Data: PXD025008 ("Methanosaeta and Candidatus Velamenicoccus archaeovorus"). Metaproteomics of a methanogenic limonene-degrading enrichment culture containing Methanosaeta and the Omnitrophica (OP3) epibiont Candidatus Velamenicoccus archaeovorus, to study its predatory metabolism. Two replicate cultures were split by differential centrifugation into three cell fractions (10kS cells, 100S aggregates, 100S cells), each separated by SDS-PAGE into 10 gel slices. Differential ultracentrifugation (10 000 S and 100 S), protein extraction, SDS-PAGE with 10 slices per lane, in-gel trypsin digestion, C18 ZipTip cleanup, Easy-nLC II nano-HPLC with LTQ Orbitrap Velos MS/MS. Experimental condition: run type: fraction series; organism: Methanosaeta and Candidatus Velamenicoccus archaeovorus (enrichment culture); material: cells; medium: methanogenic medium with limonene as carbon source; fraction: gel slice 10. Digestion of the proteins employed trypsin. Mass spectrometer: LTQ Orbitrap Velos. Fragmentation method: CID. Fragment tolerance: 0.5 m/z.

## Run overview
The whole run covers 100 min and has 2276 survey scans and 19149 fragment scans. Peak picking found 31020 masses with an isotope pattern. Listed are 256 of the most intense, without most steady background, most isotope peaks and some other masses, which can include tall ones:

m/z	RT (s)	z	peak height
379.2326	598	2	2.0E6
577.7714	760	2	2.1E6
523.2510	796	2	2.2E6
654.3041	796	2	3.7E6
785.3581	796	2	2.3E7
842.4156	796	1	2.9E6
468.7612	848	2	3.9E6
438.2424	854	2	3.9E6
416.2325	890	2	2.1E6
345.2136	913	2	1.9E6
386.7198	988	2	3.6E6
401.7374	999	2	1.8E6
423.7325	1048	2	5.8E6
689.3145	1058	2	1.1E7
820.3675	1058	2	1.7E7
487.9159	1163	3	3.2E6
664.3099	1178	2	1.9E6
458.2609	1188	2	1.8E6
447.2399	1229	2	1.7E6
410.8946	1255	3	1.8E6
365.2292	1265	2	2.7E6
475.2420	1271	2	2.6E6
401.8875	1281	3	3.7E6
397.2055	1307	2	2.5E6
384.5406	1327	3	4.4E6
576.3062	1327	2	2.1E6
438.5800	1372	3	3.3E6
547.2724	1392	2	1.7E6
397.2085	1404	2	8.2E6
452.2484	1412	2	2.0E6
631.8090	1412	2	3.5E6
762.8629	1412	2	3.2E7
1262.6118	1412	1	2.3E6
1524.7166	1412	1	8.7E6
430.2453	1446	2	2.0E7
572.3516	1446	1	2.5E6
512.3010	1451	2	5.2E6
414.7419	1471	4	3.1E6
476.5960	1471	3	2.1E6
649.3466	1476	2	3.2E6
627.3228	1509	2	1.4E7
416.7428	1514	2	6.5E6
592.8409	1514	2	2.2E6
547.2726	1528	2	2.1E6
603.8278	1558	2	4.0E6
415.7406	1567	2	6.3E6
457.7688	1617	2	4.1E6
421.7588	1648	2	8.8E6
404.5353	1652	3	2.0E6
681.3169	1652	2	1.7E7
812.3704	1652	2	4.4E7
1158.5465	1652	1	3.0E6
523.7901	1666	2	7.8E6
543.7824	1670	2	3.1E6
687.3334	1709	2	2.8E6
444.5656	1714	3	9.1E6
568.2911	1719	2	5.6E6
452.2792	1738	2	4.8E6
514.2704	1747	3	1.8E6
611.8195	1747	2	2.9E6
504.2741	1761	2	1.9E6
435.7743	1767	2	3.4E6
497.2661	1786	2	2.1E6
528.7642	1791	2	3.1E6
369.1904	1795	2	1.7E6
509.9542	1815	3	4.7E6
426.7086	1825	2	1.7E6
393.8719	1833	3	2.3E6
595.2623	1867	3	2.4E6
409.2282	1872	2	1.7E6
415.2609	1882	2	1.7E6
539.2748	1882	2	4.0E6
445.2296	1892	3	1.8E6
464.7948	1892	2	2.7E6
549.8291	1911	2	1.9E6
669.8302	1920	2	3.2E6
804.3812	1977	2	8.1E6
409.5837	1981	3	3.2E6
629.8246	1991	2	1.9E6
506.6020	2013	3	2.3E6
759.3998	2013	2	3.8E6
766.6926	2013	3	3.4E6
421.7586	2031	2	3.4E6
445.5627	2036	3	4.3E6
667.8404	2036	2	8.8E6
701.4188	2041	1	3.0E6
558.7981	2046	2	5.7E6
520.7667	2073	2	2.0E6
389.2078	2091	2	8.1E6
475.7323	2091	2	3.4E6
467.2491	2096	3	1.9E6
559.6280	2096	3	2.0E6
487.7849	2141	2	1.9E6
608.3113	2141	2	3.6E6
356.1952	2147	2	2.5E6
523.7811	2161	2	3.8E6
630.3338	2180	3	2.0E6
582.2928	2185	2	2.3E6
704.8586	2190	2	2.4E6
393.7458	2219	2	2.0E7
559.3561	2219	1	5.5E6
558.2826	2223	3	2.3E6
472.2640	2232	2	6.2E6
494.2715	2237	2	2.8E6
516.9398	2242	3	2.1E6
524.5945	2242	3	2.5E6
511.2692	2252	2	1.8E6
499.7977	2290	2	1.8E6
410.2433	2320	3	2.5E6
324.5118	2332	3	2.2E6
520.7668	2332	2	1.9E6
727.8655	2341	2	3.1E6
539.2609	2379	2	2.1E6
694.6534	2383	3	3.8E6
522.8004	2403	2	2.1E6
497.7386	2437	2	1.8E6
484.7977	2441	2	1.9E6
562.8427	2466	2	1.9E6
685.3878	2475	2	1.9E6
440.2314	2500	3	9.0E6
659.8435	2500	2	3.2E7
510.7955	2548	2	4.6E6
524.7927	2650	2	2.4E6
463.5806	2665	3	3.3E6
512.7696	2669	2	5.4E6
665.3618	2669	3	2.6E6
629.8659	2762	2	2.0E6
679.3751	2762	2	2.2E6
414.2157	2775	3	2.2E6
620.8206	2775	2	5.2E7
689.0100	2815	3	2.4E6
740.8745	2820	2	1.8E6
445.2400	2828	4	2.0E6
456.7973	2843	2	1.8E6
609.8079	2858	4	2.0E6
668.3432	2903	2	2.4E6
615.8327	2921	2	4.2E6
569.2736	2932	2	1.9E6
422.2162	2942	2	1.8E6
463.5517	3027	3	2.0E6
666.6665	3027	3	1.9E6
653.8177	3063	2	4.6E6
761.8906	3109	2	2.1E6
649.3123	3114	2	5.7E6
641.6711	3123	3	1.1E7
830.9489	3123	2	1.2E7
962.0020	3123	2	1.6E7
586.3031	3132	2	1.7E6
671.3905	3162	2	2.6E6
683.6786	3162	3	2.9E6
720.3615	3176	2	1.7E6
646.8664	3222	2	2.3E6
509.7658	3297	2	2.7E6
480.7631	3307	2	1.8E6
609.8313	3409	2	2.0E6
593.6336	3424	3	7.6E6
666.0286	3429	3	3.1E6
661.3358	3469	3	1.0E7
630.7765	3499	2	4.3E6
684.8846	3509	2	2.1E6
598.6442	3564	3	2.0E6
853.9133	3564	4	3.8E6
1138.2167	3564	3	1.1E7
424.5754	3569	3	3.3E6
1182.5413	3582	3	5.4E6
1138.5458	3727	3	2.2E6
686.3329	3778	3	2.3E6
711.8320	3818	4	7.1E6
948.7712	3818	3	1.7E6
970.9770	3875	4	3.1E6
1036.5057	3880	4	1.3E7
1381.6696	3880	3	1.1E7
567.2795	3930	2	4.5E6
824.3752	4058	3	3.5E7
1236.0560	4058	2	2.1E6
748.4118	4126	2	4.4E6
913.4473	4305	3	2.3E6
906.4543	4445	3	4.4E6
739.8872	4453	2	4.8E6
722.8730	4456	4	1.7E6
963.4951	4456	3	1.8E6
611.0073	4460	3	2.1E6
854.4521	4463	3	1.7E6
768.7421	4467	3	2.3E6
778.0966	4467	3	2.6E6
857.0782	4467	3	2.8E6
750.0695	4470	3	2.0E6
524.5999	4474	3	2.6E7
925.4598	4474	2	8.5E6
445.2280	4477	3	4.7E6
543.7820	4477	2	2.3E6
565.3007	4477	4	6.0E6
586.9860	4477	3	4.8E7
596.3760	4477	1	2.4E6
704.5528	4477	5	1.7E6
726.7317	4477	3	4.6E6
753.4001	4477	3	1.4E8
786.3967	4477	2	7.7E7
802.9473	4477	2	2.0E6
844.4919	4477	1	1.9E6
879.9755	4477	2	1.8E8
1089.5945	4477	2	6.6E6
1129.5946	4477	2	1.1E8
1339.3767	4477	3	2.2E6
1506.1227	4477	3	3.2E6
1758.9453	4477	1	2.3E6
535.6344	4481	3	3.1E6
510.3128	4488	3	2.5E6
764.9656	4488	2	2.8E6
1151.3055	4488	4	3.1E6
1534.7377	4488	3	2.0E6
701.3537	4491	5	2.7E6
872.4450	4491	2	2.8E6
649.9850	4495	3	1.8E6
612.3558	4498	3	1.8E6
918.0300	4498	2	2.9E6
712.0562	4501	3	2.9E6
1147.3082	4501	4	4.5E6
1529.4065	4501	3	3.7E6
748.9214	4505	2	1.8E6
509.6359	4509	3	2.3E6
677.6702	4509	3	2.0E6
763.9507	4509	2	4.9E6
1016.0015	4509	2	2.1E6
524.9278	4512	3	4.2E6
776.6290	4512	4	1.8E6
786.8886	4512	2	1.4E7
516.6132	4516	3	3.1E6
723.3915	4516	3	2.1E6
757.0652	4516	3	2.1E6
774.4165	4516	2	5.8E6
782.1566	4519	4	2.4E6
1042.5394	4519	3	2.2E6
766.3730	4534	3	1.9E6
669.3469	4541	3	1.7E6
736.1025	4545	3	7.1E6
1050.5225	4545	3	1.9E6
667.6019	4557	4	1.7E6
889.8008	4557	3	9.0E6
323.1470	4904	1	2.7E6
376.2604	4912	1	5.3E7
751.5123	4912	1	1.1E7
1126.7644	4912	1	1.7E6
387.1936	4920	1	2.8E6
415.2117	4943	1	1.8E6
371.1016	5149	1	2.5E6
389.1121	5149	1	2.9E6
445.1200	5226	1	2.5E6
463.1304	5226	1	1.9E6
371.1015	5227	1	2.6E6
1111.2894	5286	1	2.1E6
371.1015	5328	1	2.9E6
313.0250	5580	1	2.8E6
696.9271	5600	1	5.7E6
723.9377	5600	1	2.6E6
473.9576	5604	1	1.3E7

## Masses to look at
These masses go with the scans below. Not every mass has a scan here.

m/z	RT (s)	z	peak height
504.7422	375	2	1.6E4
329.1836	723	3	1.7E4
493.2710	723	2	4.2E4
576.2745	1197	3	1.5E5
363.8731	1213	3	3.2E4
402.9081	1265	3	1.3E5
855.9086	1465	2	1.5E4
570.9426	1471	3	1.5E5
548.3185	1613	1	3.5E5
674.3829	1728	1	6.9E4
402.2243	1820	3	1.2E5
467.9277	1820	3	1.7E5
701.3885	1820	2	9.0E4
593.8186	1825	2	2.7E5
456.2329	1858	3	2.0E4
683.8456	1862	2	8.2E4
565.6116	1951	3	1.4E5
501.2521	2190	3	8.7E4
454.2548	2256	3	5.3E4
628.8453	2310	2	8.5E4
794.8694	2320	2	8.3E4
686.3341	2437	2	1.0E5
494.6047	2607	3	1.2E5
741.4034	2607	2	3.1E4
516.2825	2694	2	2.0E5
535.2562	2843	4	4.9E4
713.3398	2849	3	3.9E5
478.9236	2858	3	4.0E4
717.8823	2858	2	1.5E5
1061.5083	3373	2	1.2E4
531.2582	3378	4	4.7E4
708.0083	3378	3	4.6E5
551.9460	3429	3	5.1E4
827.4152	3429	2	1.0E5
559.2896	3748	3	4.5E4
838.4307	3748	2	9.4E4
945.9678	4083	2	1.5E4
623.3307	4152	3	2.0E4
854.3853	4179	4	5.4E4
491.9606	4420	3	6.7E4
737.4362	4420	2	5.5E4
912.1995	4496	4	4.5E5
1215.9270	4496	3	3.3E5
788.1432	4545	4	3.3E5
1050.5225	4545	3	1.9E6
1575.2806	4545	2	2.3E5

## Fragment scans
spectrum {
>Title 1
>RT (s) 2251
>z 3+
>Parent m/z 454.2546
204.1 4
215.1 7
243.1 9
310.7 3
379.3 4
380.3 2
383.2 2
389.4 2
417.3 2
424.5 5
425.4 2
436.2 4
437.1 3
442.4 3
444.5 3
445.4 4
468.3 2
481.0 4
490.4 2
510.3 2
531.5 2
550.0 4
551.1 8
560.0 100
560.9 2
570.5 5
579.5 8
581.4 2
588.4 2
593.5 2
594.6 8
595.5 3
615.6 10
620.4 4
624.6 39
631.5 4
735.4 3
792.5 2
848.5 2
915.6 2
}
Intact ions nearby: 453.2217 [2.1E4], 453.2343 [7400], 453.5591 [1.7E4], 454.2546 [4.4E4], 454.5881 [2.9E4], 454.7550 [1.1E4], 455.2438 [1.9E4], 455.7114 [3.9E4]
Peak labels:
m/z 204.1: y2 +GK
m/z 620.4: y6
m/z 310.7: y6++
m/z 424.5: y8++ +VK
m/z 481.0: y9++ +L
m/z 531.5: y10++ +T
m/z 560.0: y11++ +G
m/z 624.6: y12++ +E
m/z 243.1: b2 +IE
m/z 579.5: b11++
m/z 615.6: y12-H2O++
m/z 215.1: a2
Interpretation: IEGTLVKPFGDGK
Conf.: 99%

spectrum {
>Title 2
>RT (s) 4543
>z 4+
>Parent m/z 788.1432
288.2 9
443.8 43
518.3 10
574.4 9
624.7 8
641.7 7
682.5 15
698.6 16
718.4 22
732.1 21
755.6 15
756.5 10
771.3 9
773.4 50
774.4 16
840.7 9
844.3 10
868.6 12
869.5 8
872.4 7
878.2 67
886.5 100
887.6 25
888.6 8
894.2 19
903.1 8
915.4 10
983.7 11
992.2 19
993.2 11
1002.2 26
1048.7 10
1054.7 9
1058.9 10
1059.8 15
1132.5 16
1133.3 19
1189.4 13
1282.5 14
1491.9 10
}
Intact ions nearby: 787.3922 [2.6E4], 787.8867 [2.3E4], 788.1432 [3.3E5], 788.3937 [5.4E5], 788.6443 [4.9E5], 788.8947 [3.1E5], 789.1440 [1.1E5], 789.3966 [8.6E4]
Peak labels:
m/z 288.2: y2 +LR
m/z 518.3: y4 +DD
m/z 718.4: y6 +SL
m/z 886.5: y8 +PA
m/z 443.8: y8++
m/z 574.4: y11++ +GGF
m/z 624.7: y12++ +T
m/z 682.5: y13++ +D
m/z 732.1: y14++ +V
m/z 878.2: y16++ +YE
m/z 992.2: y18++ +DL
m/z 1048.7: y19++ +L
m/z 1189.4: y22++ +PLA
m/z 773.4: b7
m/z 1054.7: b10 +PLA
m/z 1282.5: b12 +LD
m/z 698.6: b13++ +L
m/z 844.3: b15++ +YE
m/z 894.2: b16++ +V
m/z 1002.2: b18++ +DT
m/z 1058.9: b20++ +GG
m/z 983.7: b9 or y18-NH3++
m/z 774.4: b7 iso1
m/z 887.6: y8 iso1
Interpretation: TDIESNIPLALDLYEVDTGGFPASLDDLR
Conf.: 99%

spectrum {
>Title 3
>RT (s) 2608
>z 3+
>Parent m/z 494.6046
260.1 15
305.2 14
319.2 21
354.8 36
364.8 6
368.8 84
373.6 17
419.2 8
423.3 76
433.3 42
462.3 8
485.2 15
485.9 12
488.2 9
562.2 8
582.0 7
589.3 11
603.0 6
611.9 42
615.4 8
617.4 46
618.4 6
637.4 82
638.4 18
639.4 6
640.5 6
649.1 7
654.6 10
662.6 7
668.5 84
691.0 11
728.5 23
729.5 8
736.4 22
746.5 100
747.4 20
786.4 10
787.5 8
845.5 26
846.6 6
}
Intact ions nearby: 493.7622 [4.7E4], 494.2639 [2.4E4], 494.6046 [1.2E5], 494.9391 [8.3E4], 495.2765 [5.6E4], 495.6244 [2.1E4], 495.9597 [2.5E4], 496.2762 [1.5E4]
Peak labels:
m/z 260.1: y2 +IK
m/z 488.2: y4 +EV
m/z 617.4: y5 +E
m/z 746.5: y6 +E
m/z 373.6: y6++
m/z 845.5: y7 +V
m/z 423.3: y7++
m/z 319.2: b6++
m/z 736.4: b7 +V
m/z 368.8: b7++
m/z 433.3: b8++ +E
m/z 562.2: b10++ +EE
m/z 611.9: b11++ +V
m/z 668.5: b12++ +I
m/z 364.8: y6-H2O++
m/z 603.0: b11-H2O++
m/z 462.3: a5
m/z 637.4: b6 or y11++
m/z 618.4: y5 iso1
m/z 747.4: y6 iso1
m/z 846.6: y7 iso1
Interpretation: AHAPIFVEEEVIK
Conf.: 99%

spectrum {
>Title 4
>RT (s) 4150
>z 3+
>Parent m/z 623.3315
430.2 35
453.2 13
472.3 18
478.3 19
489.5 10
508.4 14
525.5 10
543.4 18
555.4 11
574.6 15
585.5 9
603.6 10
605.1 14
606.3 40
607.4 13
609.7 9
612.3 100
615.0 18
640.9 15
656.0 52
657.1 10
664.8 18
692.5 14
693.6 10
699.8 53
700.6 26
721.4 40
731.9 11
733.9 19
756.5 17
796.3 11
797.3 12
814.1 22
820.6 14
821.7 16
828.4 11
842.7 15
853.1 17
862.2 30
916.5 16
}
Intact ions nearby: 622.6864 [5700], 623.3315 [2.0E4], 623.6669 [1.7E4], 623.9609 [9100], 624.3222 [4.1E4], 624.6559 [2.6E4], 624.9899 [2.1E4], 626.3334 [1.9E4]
Peak labels:
m/z 508.4: y4
m/z 692.5: y6 +AL
m/z 820.6: y7 +Q
m/z 574.6: y10++ +QQA
m/z 656.0: y11++ +Y
m/z 699.8: y12++ +S
m/z 721.4: b6
m/z 489.5: b8++ +QQ
Interpretation: EIDLSYQQAQALTFLK
Conf.: 65%

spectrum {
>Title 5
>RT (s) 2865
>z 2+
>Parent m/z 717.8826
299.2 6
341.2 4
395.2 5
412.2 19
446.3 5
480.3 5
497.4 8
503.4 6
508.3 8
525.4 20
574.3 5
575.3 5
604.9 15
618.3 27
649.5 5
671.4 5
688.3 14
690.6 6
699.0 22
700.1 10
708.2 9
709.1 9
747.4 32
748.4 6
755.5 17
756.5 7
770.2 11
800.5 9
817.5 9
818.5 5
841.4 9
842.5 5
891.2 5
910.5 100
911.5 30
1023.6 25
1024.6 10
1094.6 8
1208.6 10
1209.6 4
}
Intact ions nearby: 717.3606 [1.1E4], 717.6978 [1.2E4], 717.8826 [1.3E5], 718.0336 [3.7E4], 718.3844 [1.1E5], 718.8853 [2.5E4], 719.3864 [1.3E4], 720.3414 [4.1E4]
Peak labels:
m/z 446.3: y4
m/z 503.4: y5 +G
m/z 618.3: y6 +N(+0.98)
m/z 747.4: y7 +E
m/z 910.5: y8 +Y
m/z 1023.6: y9 +I
m/z 1094.6: y10 +A
m/z 1208.6: y11 +N
m/z 604.9: y11++
m/z 341.2: b3 +LLN
m/z 412.2: b4 +A
m/z 525.4: b5 +I
m/z 688.3: b6 +Y
m/z 817.5: b7 +E
m/z 395.2: b4-NH3
m/z 508.3: b5-NH3
m/z 671.4: b6-NH3
m/z 800.5: b7-NH3
m/z 497.4: a5
m/z 748.4: y7 iso1
m/z 818.5: b7 iso1
m/z 911.5: y8 iso1
m/z 1024.6: y9 iso1
m/z 1209.6: y11 iso1
Interpretation: LLNAIYEN(+0.98)GGITR
Conf.: 98%

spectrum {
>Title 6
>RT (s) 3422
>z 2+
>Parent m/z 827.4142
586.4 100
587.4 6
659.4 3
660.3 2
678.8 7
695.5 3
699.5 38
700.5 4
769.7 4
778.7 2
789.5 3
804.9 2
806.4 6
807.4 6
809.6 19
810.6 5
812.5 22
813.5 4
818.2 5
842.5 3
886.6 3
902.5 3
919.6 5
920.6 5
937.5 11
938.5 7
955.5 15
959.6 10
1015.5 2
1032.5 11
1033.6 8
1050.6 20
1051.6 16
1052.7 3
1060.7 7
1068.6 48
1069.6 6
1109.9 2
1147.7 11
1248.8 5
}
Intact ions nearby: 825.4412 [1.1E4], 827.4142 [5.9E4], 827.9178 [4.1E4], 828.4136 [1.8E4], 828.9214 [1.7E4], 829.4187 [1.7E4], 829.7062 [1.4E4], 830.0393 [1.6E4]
Peak labels:
m/z 586.4: y5
m/z 699.5: y6 +L
m/z 812.5: y7 +L
m/z 959.6: y8 +F
m/z 1060.7: y9 +T
m/z 1147.7: y10 +S
m/z 1248.8: y11 +T
m/z 695.5: b7
m/z 842.5: b8 +F
m/z 955.5: b9 +L
m/z 1068.6: b10 +L
m/z 937.5: b9-H2O
m/z 1050.6: b10-H2O
m/z 587.4: y5 iso1
m/z 700.5: y6 iso1
m/z 813.5: y7 iso1
m/z 1069.6: b10 iso1
Interpretation: SGNFTSTFLLPQDAR
Conf.: 99%

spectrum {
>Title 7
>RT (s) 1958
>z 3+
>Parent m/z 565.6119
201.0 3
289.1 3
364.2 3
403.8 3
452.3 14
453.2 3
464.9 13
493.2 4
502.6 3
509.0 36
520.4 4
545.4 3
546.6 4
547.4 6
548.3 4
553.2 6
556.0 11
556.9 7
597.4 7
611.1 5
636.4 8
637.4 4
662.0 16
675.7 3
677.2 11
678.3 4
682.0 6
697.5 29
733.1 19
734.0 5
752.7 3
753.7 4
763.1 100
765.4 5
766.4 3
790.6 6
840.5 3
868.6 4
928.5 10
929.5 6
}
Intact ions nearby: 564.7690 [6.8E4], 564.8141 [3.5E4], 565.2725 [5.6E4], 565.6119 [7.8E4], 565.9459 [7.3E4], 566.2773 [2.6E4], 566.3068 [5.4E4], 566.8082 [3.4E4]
Peak labels:
m/z 403.8: y7++
m/z 597.4: y11++
m/z 662.0: y12++ +E
m/z 697.5: y13++ +A
m/z 763.1: y14++ +M
m/z 509.0: y14+++
m/z 545.4: b11++
Interpretation: AVMAETQASSLKDMGR
Conf.: 90%

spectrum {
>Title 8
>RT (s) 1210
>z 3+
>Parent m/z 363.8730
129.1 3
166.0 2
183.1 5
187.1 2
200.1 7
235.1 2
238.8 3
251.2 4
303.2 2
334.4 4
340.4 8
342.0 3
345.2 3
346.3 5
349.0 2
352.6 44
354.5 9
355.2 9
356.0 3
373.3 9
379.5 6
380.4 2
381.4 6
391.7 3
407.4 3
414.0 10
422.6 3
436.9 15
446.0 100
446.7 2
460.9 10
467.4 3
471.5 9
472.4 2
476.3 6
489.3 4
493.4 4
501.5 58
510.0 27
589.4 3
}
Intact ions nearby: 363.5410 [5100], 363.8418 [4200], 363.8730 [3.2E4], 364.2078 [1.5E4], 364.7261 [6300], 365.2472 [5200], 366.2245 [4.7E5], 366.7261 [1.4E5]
Peak labels:
m/z 373.3: y3 +PTR
m/z 501.5: y4 +K
m/z 251.2: y4++
m/z 381.4: y6++ +FL
m/z 446.0: y7++ +E
m/z 510.0: y8++ +Q
m/z 200.1: b2 +AQ
m/z 476.3: b4 +EF
m/z 589.4: b5 +L
m/z 355.2: y3-H2O
m/z 436.9: y7-H2O++
Interpretation: AQEFLKPTR
Conf.: 99%

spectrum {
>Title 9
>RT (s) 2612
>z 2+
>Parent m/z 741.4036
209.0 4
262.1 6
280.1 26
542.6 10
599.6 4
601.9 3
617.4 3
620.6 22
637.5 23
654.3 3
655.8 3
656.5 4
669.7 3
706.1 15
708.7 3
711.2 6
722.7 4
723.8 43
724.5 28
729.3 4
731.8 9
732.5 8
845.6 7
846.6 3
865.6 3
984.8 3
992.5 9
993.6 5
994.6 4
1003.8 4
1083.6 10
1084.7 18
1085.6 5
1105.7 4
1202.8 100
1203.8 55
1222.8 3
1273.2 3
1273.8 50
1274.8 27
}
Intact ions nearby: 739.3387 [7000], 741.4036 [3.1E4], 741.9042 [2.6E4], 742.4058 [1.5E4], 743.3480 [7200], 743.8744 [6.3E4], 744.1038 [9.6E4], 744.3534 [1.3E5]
Peak labels:
m/z 617.4: y5
m/z 845.6: y7 +VE
m/z 992.5: y8 +F
m/z 1202.8: y10 +PI
m/z 601.9: y10++
m/z 1273.8: y11 +A
m/z 706.1: y12++ +H
m/z 209.0: b2 +AH
m/z 280.1: b3 +A
m/z 865.6: b8
m/z 1222.8: b11 +EEV
m/z 599.6: y5-H2O
m/z 262.1: b3-H2O
m/z 637.5: b6 or y11++
m/z 732.5: parent-H2O++
m/z 846.6: y7 iso1
m/z 993.6: y8 iso1
m/z 1203.8: y10 iso1
m/z 1274.8: y11 iso1
Interpretation: AHAPIFVEEEVIK
Conf.: 99%

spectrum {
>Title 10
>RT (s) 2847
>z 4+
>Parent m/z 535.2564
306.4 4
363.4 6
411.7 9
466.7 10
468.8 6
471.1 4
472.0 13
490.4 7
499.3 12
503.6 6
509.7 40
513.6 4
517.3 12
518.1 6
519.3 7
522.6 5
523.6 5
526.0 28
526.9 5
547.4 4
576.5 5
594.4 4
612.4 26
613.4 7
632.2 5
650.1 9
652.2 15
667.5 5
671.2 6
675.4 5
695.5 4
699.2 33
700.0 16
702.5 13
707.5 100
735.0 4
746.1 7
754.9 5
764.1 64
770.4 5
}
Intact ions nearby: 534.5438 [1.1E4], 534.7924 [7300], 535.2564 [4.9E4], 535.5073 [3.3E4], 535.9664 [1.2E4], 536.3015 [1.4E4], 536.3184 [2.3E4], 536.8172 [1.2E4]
Peak labels:
m/z 576.5: y9++
m/z 650.1: y10++ +M(+15.99)
m/z 707.5: y11++ +D
m/z 472.0: y11+++
m/z 764.1: y12++ +I
m/z 509.7: y12+++
m/z 652.2: y17+++
m/z 499.3: b6
m/z 612.4: b7 +L
m/z 594.4: b7-H2O
m/z 411.7: b9-H2O++
m/z 613.4: b7 iso1
Interpretation: LAGADALIDM(+15.99)NFQEDKENK
Conf.: 99%

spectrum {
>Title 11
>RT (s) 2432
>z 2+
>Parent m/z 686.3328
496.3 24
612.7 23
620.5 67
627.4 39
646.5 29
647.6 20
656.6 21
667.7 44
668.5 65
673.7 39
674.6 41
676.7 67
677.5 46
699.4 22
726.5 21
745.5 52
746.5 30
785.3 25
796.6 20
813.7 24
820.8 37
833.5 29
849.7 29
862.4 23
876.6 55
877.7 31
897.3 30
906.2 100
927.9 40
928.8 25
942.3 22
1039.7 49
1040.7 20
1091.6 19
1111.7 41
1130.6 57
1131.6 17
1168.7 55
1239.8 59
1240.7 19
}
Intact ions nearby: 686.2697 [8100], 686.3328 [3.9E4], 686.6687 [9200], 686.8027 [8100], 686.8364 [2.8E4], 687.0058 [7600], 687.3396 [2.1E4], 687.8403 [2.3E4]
Peak labels:
m/z 496.3: y4
m/z 627.4: y5 +M
m/z 726.5: y6 +V
m/z 1130.6: y10
m/z 646.5: b6
m/z 745.5: b7 +V
m/z 876.6: b8 +M
m/z 1039.7: b9 +Y
m/z 1168.7: b10 +E
m/z 1239.8: b11 +A
m/z 620.5: b11++
m/z 746.5: b7 iso1
m/z 877.7: b8 iso1
m/z 1040.7: b9 iso1
m/z 1131.6: y10 iso1
m/z 1240.7: b11 iso1
Interpretation: KLPSGYVMYEAN
Conf.: 99%

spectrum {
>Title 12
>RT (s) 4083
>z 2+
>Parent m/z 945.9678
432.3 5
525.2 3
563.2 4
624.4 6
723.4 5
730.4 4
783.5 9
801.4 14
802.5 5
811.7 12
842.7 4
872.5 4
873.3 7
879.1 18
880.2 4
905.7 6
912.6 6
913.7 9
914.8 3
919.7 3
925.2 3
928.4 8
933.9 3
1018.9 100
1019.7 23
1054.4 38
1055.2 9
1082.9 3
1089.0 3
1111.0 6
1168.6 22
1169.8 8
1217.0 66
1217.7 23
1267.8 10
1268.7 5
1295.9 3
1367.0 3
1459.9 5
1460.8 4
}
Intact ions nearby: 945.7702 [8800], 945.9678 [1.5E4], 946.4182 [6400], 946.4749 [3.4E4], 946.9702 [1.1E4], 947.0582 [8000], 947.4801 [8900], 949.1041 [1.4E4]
Peak labels:
m/z 432.3: y4
m/z 1168.6: y10
m/z 1267.8: y11 +V
m/z 525.2: b5
m/z 624.4: b6 +V
m/z 723.4: b7 +V
m/z 1054.4: b10 +SDE
m/z 1459.9: b13 +EYL
m/z 1055.2: b10 iso1
m/z 1268.7: y11 iso1
m/z 1460.8: b13 iso1
Interpretation: (-17.03)-QNGIEVVSDEEYLSVVK
Conf.: 90%

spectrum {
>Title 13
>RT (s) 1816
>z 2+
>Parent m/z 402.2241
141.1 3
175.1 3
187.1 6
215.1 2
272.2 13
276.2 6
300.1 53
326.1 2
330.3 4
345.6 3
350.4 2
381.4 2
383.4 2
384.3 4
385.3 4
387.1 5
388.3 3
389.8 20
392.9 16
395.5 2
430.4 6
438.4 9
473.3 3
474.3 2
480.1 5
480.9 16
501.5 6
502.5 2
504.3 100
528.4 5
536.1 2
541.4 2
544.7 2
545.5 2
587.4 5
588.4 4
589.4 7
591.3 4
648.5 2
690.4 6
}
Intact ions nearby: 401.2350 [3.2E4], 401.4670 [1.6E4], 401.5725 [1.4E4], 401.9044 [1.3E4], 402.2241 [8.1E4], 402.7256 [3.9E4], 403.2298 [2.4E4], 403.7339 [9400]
Peak labels: none made
Interpretation: unidentified

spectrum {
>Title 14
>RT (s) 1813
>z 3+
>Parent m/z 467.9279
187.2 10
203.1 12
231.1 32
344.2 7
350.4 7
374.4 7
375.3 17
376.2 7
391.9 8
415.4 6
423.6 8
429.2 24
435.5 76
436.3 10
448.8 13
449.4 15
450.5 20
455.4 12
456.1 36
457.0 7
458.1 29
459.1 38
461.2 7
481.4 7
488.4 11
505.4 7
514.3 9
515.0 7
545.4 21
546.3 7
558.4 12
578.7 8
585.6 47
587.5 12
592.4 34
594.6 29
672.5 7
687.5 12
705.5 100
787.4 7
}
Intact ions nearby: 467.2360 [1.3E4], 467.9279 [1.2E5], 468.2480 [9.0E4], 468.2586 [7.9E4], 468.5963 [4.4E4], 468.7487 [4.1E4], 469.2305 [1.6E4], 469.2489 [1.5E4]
Peak labels:
m/z 375.3: y3 +TVR
m/z 488.4: y4 +L
m/z 545.4: y5 +G
m/z 594.6: y11++
m/z 458.1: b9++
m/z 514.3: b10++ +L
m/z 350.4: y7-H2O++
m/z 585.6: y11-H2O++
m/z 448.8: b9-H2O++
m/z 505.4: b10-H2O++
m/z 187.2: a2
m/z 423.6: y8++ or y12-H2O+++
m/z 429.2: b8++ or a4
m/z 546.3: y5 iso1
Interpretation: DVNKVEATGLTVR
Conf.: 99%

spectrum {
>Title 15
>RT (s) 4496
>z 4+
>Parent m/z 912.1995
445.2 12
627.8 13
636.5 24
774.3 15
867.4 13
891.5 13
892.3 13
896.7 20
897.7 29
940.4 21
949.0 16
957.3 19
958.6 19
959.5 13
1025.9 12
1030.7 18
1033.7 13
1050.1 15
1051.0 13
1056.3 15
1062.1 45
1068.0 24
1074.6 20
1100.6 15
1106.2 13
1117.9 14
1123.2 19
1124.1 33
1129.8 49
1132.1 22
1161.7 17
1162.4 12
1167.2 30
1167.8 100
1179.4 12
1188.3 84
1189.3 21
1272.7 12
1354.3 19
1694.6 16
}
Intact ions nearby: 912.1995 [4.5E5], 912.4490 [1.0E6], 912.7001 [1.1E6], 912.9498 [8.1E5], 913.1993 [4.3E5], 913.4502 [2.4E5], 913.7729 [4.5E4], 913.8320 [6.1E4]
Peak labels:
m/z 445.2: y4
m/z 774.3: y7 +DTL
m/z 1074.6: y10 +DNA
m/z 867.4: y15++
m/z 1188.3: y22++
m/z 940.4: b9
m/z 636.5: b12++ +PYA
m/z 957.3: b19++
m/z 1050.1: b21++ +GE
m/z 891.5: b18-H2O++
Interpretation: AIVKDDPNSPYAPAAAFALGEYYFDNADTLNAIK
Conf.: 60%

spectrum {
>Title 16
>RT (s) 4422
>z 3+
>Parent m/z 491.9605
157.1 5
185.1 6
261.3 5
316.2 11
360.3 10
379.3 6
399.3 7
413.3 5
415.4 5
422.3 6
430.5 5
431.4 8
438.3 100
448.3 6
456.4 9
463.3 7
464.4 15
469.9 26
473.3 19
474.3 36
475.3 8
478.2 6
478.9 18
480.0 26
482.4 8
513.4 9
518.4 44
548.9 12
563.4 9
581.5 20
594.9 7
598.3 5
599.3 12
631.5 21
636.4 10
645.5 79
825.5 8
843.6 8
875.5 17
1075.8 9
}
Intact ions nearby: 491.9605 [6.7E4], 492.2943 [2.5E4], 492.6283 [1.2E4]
Peak labels:
m/z 261.3: y3 +GGK
m/z 360.3: y4 +V
m/z 431.4: y5 +A
m/z 518.4: y6 +S
m/z 631.5: y7 +L
m/z 316.2: y7++
m/z 875.5: y9 +PF
m/z 438.3: y9++
m/z 1075.8: y11 +TV
m/z 594.9: y12++ +I
m/z 645.5: y13++ +T
m/z 185.1: b2 +AI
m/z 399.3: b4 +TI
m/z 599.3: b6 +TV
m/z 843.6: b8 +PF
m/z 422.3: b8++
m/z 482.4: b5-H2O
m/z 581.5: b6-H2O
m/z 825.5: b8-H2O
m/z 469.9: b9-H2O++
m/z 513.4: b10-H2O++
m/z 548.9: b11-H2O++
m/z 598.3: b12-H2O++
m/z 157.1: a2
m/z 478.9: b9++ or y10-H2O++
Interpretation: AITITVPFLSAVGGK
Conf.: 99%

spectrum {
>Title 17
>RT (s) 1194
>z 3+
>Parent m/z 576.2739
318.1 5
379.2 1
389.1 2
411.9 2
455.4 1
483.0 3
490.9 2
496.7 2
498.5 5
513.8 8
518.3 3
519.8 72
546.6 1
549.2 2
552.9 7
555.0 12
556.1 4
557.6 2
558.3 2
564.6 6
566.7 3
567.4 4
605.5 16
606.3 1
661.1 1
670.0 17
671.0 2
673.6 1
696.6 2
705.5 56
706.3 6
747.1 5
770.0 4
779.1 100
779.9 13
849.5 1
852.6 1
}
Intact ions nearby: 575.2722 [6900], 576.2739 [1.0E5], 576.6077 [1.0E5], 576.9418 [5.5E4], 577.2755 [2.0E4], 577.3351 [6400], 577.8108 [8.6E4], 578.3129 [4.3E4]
Peak labels:
m/z 490.9: y9++
m/z 555.0: y10++ +Q
m/z 605.5: y11++ +T
m/z 670.0: y12++ +E
m/z 705.5: y13++ +A
m/z 779.1: y14++ +M(+15.99)
m/z 519.8: y14+++
m/z 318.1: b3 +AVM(+15.99)
m/z 389.1: b4 +A
m/z 518.3: b5 +E
m/z 747.1: b7 +TQ
Interpretation: AVM(+15.99)AETQASSLKDM(+15.99)GR
Conf.: 99%

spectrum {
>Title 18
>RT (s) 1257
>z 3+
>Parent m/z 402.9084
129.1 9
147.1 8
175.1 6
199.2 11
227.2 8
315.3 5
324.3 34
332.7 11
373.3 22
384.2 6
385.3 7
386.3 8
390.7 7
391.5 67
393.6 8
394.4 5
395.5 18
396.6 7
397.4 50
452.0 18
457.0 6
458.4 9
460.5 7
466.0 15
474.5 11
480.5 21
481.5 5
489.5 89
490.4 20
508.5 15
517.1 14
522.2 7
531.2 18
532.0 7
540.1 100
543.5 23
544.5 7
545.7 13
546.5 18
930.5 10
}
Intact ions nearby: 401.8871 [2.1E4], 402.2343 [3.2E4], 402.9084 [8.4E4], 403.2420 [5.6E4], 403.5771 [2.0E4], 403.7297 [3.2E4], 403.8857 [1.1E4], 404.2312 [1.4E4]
Peak labels:
m/z 147.1: y1 +K
m/z 373.3: y3 +IL
m/z 543.5: y5 +GI
m/z 458.4: y8++ +KED
m/z 540.1: y9++ +Y
m/z 332.7: b5++
m/z 474.5: b8++ +GII
m/z 129.1: y1-H2O
m/z 385.3: y7-H2O++
m/z 930.5: b8-NH3
m/z 397.4: parent-H2O+++
m/z 544.5: y5 iso1
Interpretation: KYKEDGIILK
Conf.: 99%

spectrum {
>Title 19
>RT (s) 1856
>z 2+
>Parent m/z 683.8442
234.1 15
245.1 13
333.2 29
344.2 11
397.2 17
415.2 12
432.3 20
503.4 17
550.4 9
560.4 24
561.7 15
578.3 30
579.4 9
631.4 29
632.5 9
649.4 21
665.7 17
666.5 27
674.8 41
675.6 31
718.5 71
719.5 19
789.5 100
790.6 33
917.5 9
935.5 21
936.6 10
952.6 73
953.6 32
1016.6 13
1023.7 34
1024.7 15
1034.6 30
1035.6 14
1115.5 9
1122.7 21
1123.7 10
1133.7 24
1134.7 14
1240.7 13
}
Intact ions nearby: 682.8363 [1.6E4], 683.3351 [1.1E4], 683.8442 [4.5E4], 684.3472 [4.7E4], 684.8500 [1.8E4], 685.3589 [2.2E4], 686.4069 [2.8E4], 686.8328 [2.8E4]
Peak labels:
m/z 234.1: y2 +SK
m/z 333.2: y3 +V
m/z 432.3: y4 +V
m/z 503.4: y5 +A
m/z 718.5: y7 +SQ
m/z 789.5: y8 +A
m/z 952.6: y9 +Y
m/z 1023.7: y10 +A
m/z 1122.7: y11 +V
m/z 245.1: b2 +ED
m/z 344.2: b3 +V
m/z 415.2: b4 +A
m/z 578.3: b5 +Y
m/z 649.4: b6 +A
m/z 935.5: b9 +SQA
m/z 1034.6: b10 +V
m/z 1133.7: b11 +V
m/z 397.2: b4-H2O
m/z 560.4: b5-H2O
m/z 917.5: b9-H2O
m/z 1016.6: b10-H2O
m/z 1115.5: b11-H2O
m/z 550.4: a5
m/z 631.4: y6 or b6-H2O
m/z 674.8: parent-H2O++
m/z 579.4: b5 iso1
m/z 719.5: y7 iso1
m/z 790.6: y8 iso1
m/z 936.6: b9 iso1
m/z 953.6: y9 iso1
m/z 1024.7: y10 iso1
m/z 1035.6: b10 iso1
m/z 1123.7: y11 iso1
m/z 1134.7: b11 iso1
Interpretation: EDVAYASQAVVSK
Conf.: 99%

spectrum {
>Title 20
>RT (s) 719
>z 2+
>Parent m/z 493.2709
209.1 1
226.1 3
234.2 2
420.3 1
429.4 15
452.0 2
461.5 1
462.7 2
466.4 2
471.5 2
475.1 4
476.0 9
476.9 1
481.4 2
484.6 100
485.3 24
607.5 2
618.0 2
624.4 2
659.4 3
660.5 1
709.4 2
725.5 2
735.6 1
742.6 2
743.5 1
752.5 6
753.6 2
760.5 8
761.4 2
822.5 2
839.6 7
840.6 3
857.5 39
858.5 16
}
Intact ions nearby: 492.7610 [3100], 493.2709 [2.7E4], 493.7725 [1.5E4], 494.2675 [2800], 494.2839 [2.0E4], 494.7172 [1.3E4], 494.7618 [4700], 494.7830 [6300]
Peak labels:
m/z 234.2: y2 +SK
m/z 659.4: y5 +YYV
m/z 760.5: y6 +T
m/z 857.5: y7 +P
m/z 429.4: y7++
m/z 226.1: b2 +KP
m/z 752.5: b6
m/z 742.6: y6-H2O
m/z 484.6: parent-H2O++
m/z 660.5: y5 iso1
m/z 743.5: y6-H2O iso1
m/z 753.6: b6 iso1
m/z 761.4: y6 iso1
m/z 858.5: y7 iso1
Interpretation: KPTYYVSK
Conf.: 85%

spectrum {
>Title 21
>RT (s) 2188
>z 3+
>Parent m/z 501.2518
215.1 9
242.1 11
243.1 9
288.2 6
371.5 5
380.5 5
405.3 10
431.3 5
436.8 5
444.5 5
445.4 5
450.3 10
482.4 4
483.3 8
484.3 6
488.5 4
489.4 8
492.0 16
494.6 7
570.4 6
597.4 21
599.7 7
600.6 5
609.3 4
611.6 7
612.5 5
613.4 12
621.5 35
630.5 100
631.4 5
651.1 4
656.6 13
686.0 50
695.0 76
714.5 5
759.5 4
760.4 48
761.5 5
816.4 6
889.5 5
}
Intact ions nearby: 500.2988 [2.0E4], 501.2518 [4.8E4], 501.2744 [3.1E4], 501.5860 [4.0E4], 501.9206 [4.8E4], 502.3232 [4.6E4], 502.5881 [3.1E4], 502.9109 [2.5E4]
Peak labels:
m/z 450.3: y4
m/z 760.4: y6 +FY
m/z 630.5: y10++
m/z 695.0: y11++ +E
m/z 570.4: b9++
m/z 621.5: y10-H2O++
m/z 686.0: y11-H2O++
m/z 483.3: b4-NH3
m/z 215.1: a2
m/z 613.4: b5 or y5
m/z 761.5: y6 iso1
Interpretation: IEEKIEFYSSEK
Conf.: 98%

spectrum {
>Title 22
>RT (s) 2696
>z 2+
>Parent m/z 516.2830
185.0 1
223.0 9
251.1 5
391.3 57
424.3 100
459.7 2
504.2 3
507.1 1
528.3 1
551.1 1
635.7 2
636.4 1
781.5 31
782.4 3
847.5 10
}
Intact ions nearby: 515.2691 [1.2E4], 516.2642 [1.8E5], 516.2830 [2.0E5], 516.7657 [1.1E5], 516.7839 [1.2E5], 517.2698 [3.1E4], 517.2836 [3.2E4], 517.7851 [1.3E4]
Peak labels:
m/z 504.2: y4
m/z 847.5: y7 +PFV
m/z 424.3: y7++
m/z 528.3: b5
Interpretation: IAPFVPEMK
Conf.: 75%

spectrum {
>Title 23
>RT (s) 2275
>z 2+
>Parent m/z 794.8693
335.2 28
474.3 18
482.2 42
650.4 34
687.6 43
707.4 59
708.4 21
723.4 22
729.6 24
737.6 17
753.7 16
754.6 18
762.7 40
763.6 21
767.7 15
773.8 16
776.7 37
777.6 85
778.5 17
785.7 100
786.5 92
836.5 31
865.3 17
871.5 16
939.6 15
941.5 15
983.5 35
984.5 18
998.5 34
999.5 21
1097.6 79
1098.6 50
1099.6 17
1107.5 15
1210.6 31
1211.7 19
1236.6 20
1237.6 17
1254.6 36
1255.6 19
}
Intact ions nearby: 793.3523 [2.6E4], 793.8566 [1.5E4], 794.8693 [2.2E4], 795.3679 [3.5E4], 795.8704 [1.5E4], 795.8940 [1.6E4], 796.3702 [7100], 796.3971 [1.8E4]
Peak labels:
m/z 335.2: y3 +STK
m/z 482.2: y4 +F
m/z 650.4: y6 +PA
m/z 707.4: y7 +G
m/z 836.5: y8 +E
m/z 983.5: y9 +M(+15.99)
m/z 1097.6: y10 +N
m/z 1210.6: y11 +L
m/z 687.6: y12++ +Y
m/z 1107.5: b11
m/z 1254.6: b12 +F
m/z 474.3: b5-H2O
m/z 865.3: b8-NH3
m/z 1236.6: b12-H2O
m/z 785.7: parent-H2O++
m/z 708.4: y7 iso1
m/z 984.5: y9 iso1
m/z 1098.6: y10 iso1
m/z 1211.7: y11 iso1
m/z 1237.6: b12-H2O iso1
m/z 1255.6: b12 iso1
Interpretation: GGTYLNM(+15.99)EGPAFSTK
Conf.: 99%

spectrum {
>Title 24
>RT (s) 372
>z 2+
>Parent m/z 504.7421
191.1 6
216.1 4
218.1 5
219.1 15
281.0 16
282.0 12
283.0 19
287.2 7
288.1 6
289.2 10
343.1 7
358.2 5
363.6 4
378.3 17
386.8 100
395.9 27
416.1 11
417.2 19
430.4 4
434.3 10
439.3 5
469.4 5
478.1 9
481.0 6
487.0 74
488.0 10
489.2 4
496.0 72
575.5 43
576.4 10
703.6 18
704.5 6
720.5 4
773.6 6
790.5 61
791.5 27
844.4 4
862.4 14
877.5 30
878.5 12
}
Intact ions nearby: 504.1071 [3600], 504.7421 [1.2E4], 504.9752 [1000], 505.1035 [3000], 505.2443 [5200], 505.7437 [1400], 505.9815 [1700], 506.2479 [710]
Peak labels:
m/z 218.1: y2 +AK
m/z 289.2: y3 +A
m/z 575.5: y6 +ASQ
m/z 703.6: y7 +Q
m/z 790.5: y8 +S
m/z 395.9: y8++
m/z 877.5: y9 +S
m/z 439.3: y9++
m/z 219.1: b2 +MS
m/z 434.3: b4 +SQ
m/z 720.5: b7 +ASQ
m/z 862.4: b9 +AA
m/z 386.8: y8-H2O++
m/z 430.4: y9-H2O++
m/z 416.1: b4-H2O
m/z 844.4: b9-H2O
m/z 191.1: a2
m/z 417.2: b4-NH3 or y4
m/z 496.0: parent-H2O++
m/z 576.4: y6 iso1
m/z 704.5: y7 iso1
m/z 878.5: y9 iso1
Interpretation: MSSQASQAAK
Conf.: 99%

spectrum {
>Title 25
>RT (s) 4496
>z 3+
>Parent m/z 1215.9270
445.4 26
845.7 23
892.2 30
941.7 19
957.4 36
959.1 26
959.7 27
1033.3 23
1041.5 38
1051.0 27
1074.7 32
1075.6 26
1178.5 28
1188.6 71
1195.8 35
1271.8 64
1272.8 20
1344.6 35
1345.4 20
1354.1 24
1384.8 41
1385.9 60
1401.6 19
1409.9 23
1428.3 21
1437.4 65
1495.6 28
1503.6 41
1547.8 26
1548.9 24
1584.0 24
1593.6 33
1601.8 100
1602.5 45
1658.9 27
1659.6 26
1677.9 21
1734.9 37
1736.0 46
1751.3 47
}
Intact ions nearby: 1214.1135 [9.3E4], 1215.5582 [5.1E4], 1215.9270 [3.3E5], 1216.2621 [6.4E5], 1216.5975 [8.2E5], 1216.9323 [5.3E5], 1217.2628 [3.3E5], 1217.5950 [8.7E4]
Peak labels:
m/z 445.4: y4
m/z 845.7: y8
m/z 1074.7: y10 +DN
m/z 1384.8: y12 +YF
m/z 1547.8: y13 +Y
m/z 1033.3: y18++
m/z 1354.1: y25++
m/z 1271.8: b12
m/z 957.4: b19++
m/z 1344.6: b25++
m/z 1401.6: b26++ +N
m/z 1601.8: b30++
m/z 941.7: y9-H2O
m/z 959.7: y9 or y17++
m/z 1075.6: y10 iso1
m/z 1272.8: b12 iso1
m/z 1548.9: y13 iso1
Interpretation: AIVKDDPNSPYAPAAAFALGEYYFDNADTLNAIK
Conf.: 90%

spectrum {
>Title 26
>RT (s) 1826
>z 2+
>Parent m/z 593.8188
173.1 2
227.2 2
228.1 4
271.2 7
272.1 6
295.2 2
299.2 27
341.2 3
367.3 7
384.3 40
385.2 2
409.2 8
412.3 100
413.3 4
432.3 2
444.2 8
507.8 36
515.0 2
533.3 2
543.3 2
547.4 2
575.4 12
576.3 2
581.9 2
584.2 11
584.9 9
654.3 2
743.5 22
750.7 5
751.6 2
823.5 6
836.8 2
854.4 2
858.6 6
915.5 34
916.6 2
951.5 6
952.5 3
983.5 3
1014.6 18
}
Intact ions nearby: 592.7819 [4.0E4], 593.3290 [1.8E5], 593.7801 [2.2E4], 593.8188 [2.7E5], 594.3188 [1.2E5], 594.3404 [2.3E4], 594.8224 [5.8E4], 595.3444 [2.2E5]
Peak labels:
m/z 432.3: y4
m/z 533.3: y5 +T
m/z 743.5: y7 +PI
m/z 858.6: y8 +D
m/z 915.5: y9 +G
m/z 1014.6: y10 +V
m/z 507.8: y10++
m/z 444.2: b5
m/z 654.3: b7 +PI
m/z 854.4: b9 +TV
m/z 983.5: b10 +E
m/z 584.9: parent-H2O++
m/z 916.6: y9 iso1
Interpretation: TAVGDPITVEGK
Conf.: 99%

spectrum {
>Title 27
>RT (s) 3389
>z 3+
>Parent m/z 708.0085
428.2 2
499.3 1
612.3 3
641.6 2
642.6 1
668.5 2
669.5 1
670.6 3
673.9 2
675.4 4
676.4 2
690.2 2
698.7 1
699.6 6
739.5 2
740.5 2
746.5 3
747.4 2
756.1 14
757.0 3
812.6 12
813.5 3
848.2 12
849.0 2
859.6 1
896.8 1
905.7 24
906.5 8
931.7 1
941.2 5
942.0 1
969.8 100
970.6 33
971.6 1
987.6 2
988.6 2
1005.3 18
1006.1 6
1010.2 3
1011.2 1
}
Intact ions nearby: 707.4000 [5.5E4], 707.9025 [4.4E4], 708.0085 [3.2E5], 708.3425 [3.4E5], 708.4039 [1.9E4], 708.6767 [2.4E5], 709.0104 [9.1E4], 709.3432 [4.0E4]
Relative to scan 10, this peptide measures about 15.99 Da lighter. Shared peaks include that scan's b7. Shifted by that mass, divided by the ion's charge: scan 10's y11++ to 699.6, y12++ to 756.1.
Peak labels:
m/z 699.6: y11++
m/z 756.1: y12++ +I
m/z 812.6: y13++ +L
m/z 848.2: y14++ +A
m/z 905.7: y15++ +D
m/z 941.2: y16++ +A
m/z 969.8: y17++ +G
m/z 1005.3: y18++ +A
m/z 670.6: y18+++
m/z 612.3: b7
Interpretation: LAGADALIDMNFQEDKENK
Conf.: 99%

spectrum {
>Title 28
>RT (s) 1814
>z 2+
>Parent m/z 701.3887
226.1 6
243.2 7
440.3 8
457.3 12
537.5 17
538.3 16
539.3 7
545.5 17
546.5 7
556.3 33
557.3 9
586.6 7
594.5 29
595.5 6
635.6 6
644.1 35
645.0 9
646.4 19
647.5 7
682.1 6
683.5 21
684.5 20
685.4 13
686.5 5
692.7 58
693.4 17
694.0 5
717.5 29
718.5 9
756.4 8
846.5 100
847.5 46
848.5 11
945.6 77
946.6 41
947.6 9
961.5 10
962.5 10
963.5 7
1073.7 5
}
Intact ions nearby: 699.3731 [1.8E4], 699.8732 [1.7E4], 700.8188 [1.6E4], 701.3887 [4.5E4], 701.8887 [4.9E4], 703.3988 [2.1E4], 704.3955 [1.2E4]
Peak labels:
m/z 545.5: y5
m/z 646.4: y6 +T
m/z 717.5: y7 +A
m/z 846.5: y8 +E
m/z 945.6: y9 +V
m/z 1073.7: y10 +K
m/z 537.5: y10++
m/z 594.5: y11++ +N
m/z 644.1: y12++ +V
m/z 457.3: b4
m/z 556.3: b5 +V
m/z 756.4: b7 +EA
m/z 440.3: b4-NH3
m/z 692.7: parent-H2O++
m/z 546.5: y5 iso1
m/z 557.3: b5 iso1
m/z 647.5: y6 iso1
m/z 718.5: y7 iso1
m/z 847.5: y8 iso1
m/z 946.6: y9 iso1
Interpretation: DVNKVEATGLTVR
Conf.: 99%

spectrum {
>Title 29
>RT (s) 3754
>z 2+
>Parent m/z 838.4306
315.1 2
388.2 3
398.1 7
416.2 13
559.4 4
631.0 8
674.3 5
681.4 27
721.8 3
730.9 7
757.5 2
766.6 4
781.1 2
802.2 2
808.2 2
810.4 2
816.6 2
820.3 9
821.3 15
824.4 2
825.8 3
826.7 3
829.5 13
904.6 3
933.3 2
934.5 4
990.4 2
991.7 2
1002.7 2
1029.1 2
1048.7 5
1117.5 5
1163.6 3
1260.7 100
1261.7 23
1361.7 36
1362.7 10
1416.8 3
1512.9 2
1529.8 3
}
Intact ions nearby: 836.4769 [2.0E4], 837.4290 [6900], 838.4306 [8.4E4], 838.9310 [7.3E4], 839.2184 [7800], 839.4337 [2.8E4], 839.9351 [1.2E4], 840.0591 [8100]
Peak labels:
m/z 559.4: y5
m/z 674.3: y6 +D
m/z 821.3: y7 +F
m/z 934.5: y8 +L
m/z 1048.7: y9 +N
m/z 1163.6: y10 +D
m/z 1260.7: y11 +P
m/z 631.0: y11++
m/z 1361.7: y12 +T
m/z 681.4: y12++
m/z 730.9: y13++ +V
m/z 766.6: y14++ +A
m/z 315.1: b4
m/z 416.2: b5 +T
m/z 1002.7: b10
m/z 1117.5: b11 +D
m/z 1416.8: b14 +EGL
m/z 1529.8: b15 +I
m/z 757.5: y14-H2O++
m/z 398.1: b5-H2O
m/z 388.2: a5
m/z 829.5: parent-H2O++
m/z 1261.7: y11 iso1
m/z 1362.7: y12 iso1
Interpretation: GSAVTPDNLFDEGLIK
Conf.: 99%

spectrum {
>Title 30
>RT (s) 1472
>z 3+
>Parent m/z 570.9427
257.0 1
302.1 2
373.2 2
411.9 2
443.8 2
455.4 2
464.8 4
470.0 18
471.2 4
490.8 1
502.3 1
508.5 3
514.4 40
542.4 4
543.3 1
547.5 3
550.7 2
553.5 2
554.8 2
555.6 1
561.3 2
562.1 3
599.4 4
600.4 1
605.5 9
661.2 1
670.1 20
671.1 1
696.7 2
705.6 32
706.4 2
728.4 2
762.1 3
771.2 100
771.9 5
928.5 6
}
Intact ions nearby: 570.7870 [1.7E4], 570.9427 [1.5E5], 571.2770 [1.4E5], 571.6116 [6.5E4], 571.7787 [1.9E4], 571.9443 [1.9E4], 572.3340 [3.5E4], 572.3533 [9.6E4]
Against scan 17, this peptide measures about 15.99 Da lighter. The peaks in common include scan 17's y11++, y12++ and y13++. Moved by the same mass, divided by the ion's charge: scan 17's b4 to 373.2, y14++ to 771.2, y14+++ to 514.4.
Peak labels:
m/z 605.5: y11++
m/z 670.1: y12++ +E
m/z 705.6: y13++ +A
m/z 771.2: y14++ +M
m/z 514.4: y14+++
m/z 547.5: y15+++ +V
m/z 373.2: b4
Interpretation: AVMAETQASSLKDM(+15.99)GR
Conf.: 99%

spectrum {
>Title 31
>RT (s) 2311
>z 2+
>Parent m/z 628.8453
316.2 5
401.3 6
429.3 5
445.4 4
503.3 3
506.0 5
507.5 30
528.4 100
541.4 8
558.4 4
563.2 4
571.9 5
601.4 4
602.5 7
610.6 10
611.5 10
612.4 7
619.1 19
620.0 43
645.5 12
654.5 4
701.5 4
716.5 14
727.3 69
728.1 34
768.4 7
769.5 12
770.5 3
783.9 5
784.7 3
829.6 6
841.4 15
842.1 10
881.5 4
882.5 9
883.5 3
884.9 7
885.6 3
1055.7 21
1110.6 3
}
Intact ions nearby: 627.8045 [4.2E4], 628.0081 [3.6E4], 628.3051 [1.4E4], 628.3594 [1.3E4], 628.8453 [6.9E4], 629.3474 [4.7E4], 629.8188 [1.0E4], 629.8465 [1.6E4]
Peak labels:
m/z 445.4: y4
m/z 558.4: y5 +I
m/z 645.5: y6 +S
m/z 716.5: y7 +A
m/z 829.6: y8 +L
m/z 1055.7: y10 +PE
m/z 528.4: y10++
m/z 571.9: y11++ +S
m/z 1110.6: b11
m/z 620.0: parent-H2O++
Interpretation: NSPELASINAIK
Conf.: 99%

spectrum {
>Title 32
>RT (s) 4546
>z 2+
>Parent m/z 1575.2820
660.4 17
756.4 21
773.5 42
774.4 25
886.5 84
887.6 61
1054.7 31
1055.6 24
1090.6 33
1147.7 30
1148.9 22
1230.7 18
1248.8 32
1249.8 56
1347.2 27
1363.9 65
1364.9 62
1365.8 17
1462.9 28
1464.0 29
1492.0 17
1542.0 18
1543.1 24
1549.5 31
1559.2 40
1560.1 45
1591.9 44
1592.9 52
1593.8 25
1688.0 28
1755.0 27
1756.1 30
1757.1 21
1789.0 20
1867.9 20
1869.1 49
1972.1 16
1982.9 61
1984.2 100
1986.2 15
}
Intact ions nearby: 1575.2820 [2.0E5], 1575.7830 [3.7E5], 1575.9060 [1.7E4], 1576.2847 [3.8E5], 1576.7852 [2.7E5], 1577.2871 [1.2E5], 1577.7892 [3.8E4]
The same neutral mass as scan 2, at another charge and at about the same time. Shared peaks include that scan's b7, b10 and y8.
Peak labels:
m/z 886.5: y8
m/z 1090.6: y10 +GF
m/z 1147.7: y11 +G
m/z 1248.8: y12 +T
m/z 1363.9: y13 +D
m/z 1462.9: y14 +V
m/z 1591.9: y15 +E
m/z 1755.0: y16 +Y
m/z 1867.9: y17 +L
m/z 1982.9: y18 +D
m/z 660.4: b6
m/z 773.5: b7 +I
m/z 1054.7: b10 +PLA
m/z 1688.0: b15
m/z 1230.7: y12-H2O
m/z 756.4: b7-NH3
m/z 1542.0: b14-NH3
m/z 1986.2: b18-NH3
m/z 774.4: b7 iso1
m/z 887.6: y8 iso1
m/z 1055.6: b10 iso1
m/z 1148.9: y11 iso1
m/z 1364.9: y13 iso1
m/z 1464.0: y14 iso1
m/z 1592.9: y15 iso1
m/z 1756.1: y16 iso1
Interpretation: TDIESNIPLALDLYEVDTGGFPASLDDLR
Conf.: 90%

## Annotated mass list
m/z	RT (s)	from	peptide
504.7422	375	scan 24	MSSQASQAAK
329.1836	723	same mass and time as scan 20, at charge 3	KPTYYVSK
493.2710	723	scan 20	KPTYYVSK
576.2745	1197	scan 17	AVM(+15.99)AETQASSLKDM(+15.99)GR
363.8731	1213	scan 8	AQEFLKPTR
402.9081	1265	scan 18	KYKEDGIILK
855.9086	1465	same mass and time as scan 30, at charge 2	AVMAETQASSLKDM(+15.99)GR
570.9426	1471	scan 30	AVMAETQASSLKDM(+15.99)GR
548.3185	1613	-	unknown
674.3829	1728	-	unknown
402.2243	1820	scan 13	unknown
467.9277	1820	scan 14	DVNKVEATGLTVR
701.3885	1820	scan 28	DVNKVEATGLTVR
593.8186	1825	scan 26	TAVGDPITVEGK
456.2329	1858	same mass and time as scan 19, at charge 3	EDVAYASQAVVSK
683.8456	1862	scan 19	EDVAYASQAVVSK
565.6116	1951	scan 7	AVMAETQASSLKDMGR
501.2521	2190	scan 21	IEEKIEFYSSEK
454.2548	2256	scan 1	IEGTLVKPFGDGK
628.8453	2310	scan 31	NSPELASINAIK
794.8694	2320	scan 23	GGTYLNM(+15.99)EGPAFSTK
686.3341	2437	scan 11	KLPSGYVMYEAN
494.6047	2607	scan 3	AHAPIFVEEEVIK
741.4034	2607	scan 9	AHAPIFVEEEVIK
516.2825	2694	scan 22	IAPFVPEMK (uncertain)
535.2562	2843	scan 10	LAGADALIDM(+15.99)NFQEDKENK
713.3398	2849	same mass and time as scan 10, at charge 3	LAGADALIDM(+15.99)NFQEDKENK
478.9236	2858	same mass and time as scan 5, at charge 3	LLNAIYEN(+0.98)GGITR
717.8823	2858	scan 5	LLNAIYEN(+0.98)GGITR
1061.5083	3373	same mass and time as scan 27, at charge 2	LAGADALIDMNFQEDKENK
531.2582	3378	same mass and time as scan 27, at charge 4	LAGADALIDMNFQEDKENK
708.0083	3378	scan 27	LAGADALIDMNFQEDKENK
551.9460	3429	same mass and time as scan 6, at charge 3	SGNFTSTFLLPQDAR
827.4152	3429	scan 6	SGNFTSTFLLPQDAR
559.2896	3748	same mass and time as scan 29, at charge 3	GSAVTPDNLFDEGLIK
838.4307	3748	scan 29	GSAVTPDNLFDEGLIK
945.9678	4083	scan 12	(-17.03)-QNGIEVVSDEEYLSVVK
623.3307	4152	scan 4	EIDLSYQQAQALTFLK (uncertain)
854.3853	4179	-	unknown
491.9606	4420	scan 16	AITITVPFLSAVGGK
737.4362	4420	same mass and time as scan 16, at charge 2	AITITVPFLSAVGGK
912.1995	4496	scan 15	AIVKDDPNSPYAPAAAFALGEYYFDNADTLNAIK (uncertain)
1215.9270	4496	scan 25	AIVKDDPNSPYAPAAAFALGEYYFDNADTLNAIK
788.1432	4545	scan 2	TDIESNIPLALDLYEVDTGGFPASLDDLR
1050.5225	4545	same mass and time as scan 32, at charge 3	TDIESNIPLALDLYEVDTGGFPASLDDLR
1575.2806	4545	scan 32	TDIESNIPLALDLYEVDTGGFPASLDDLR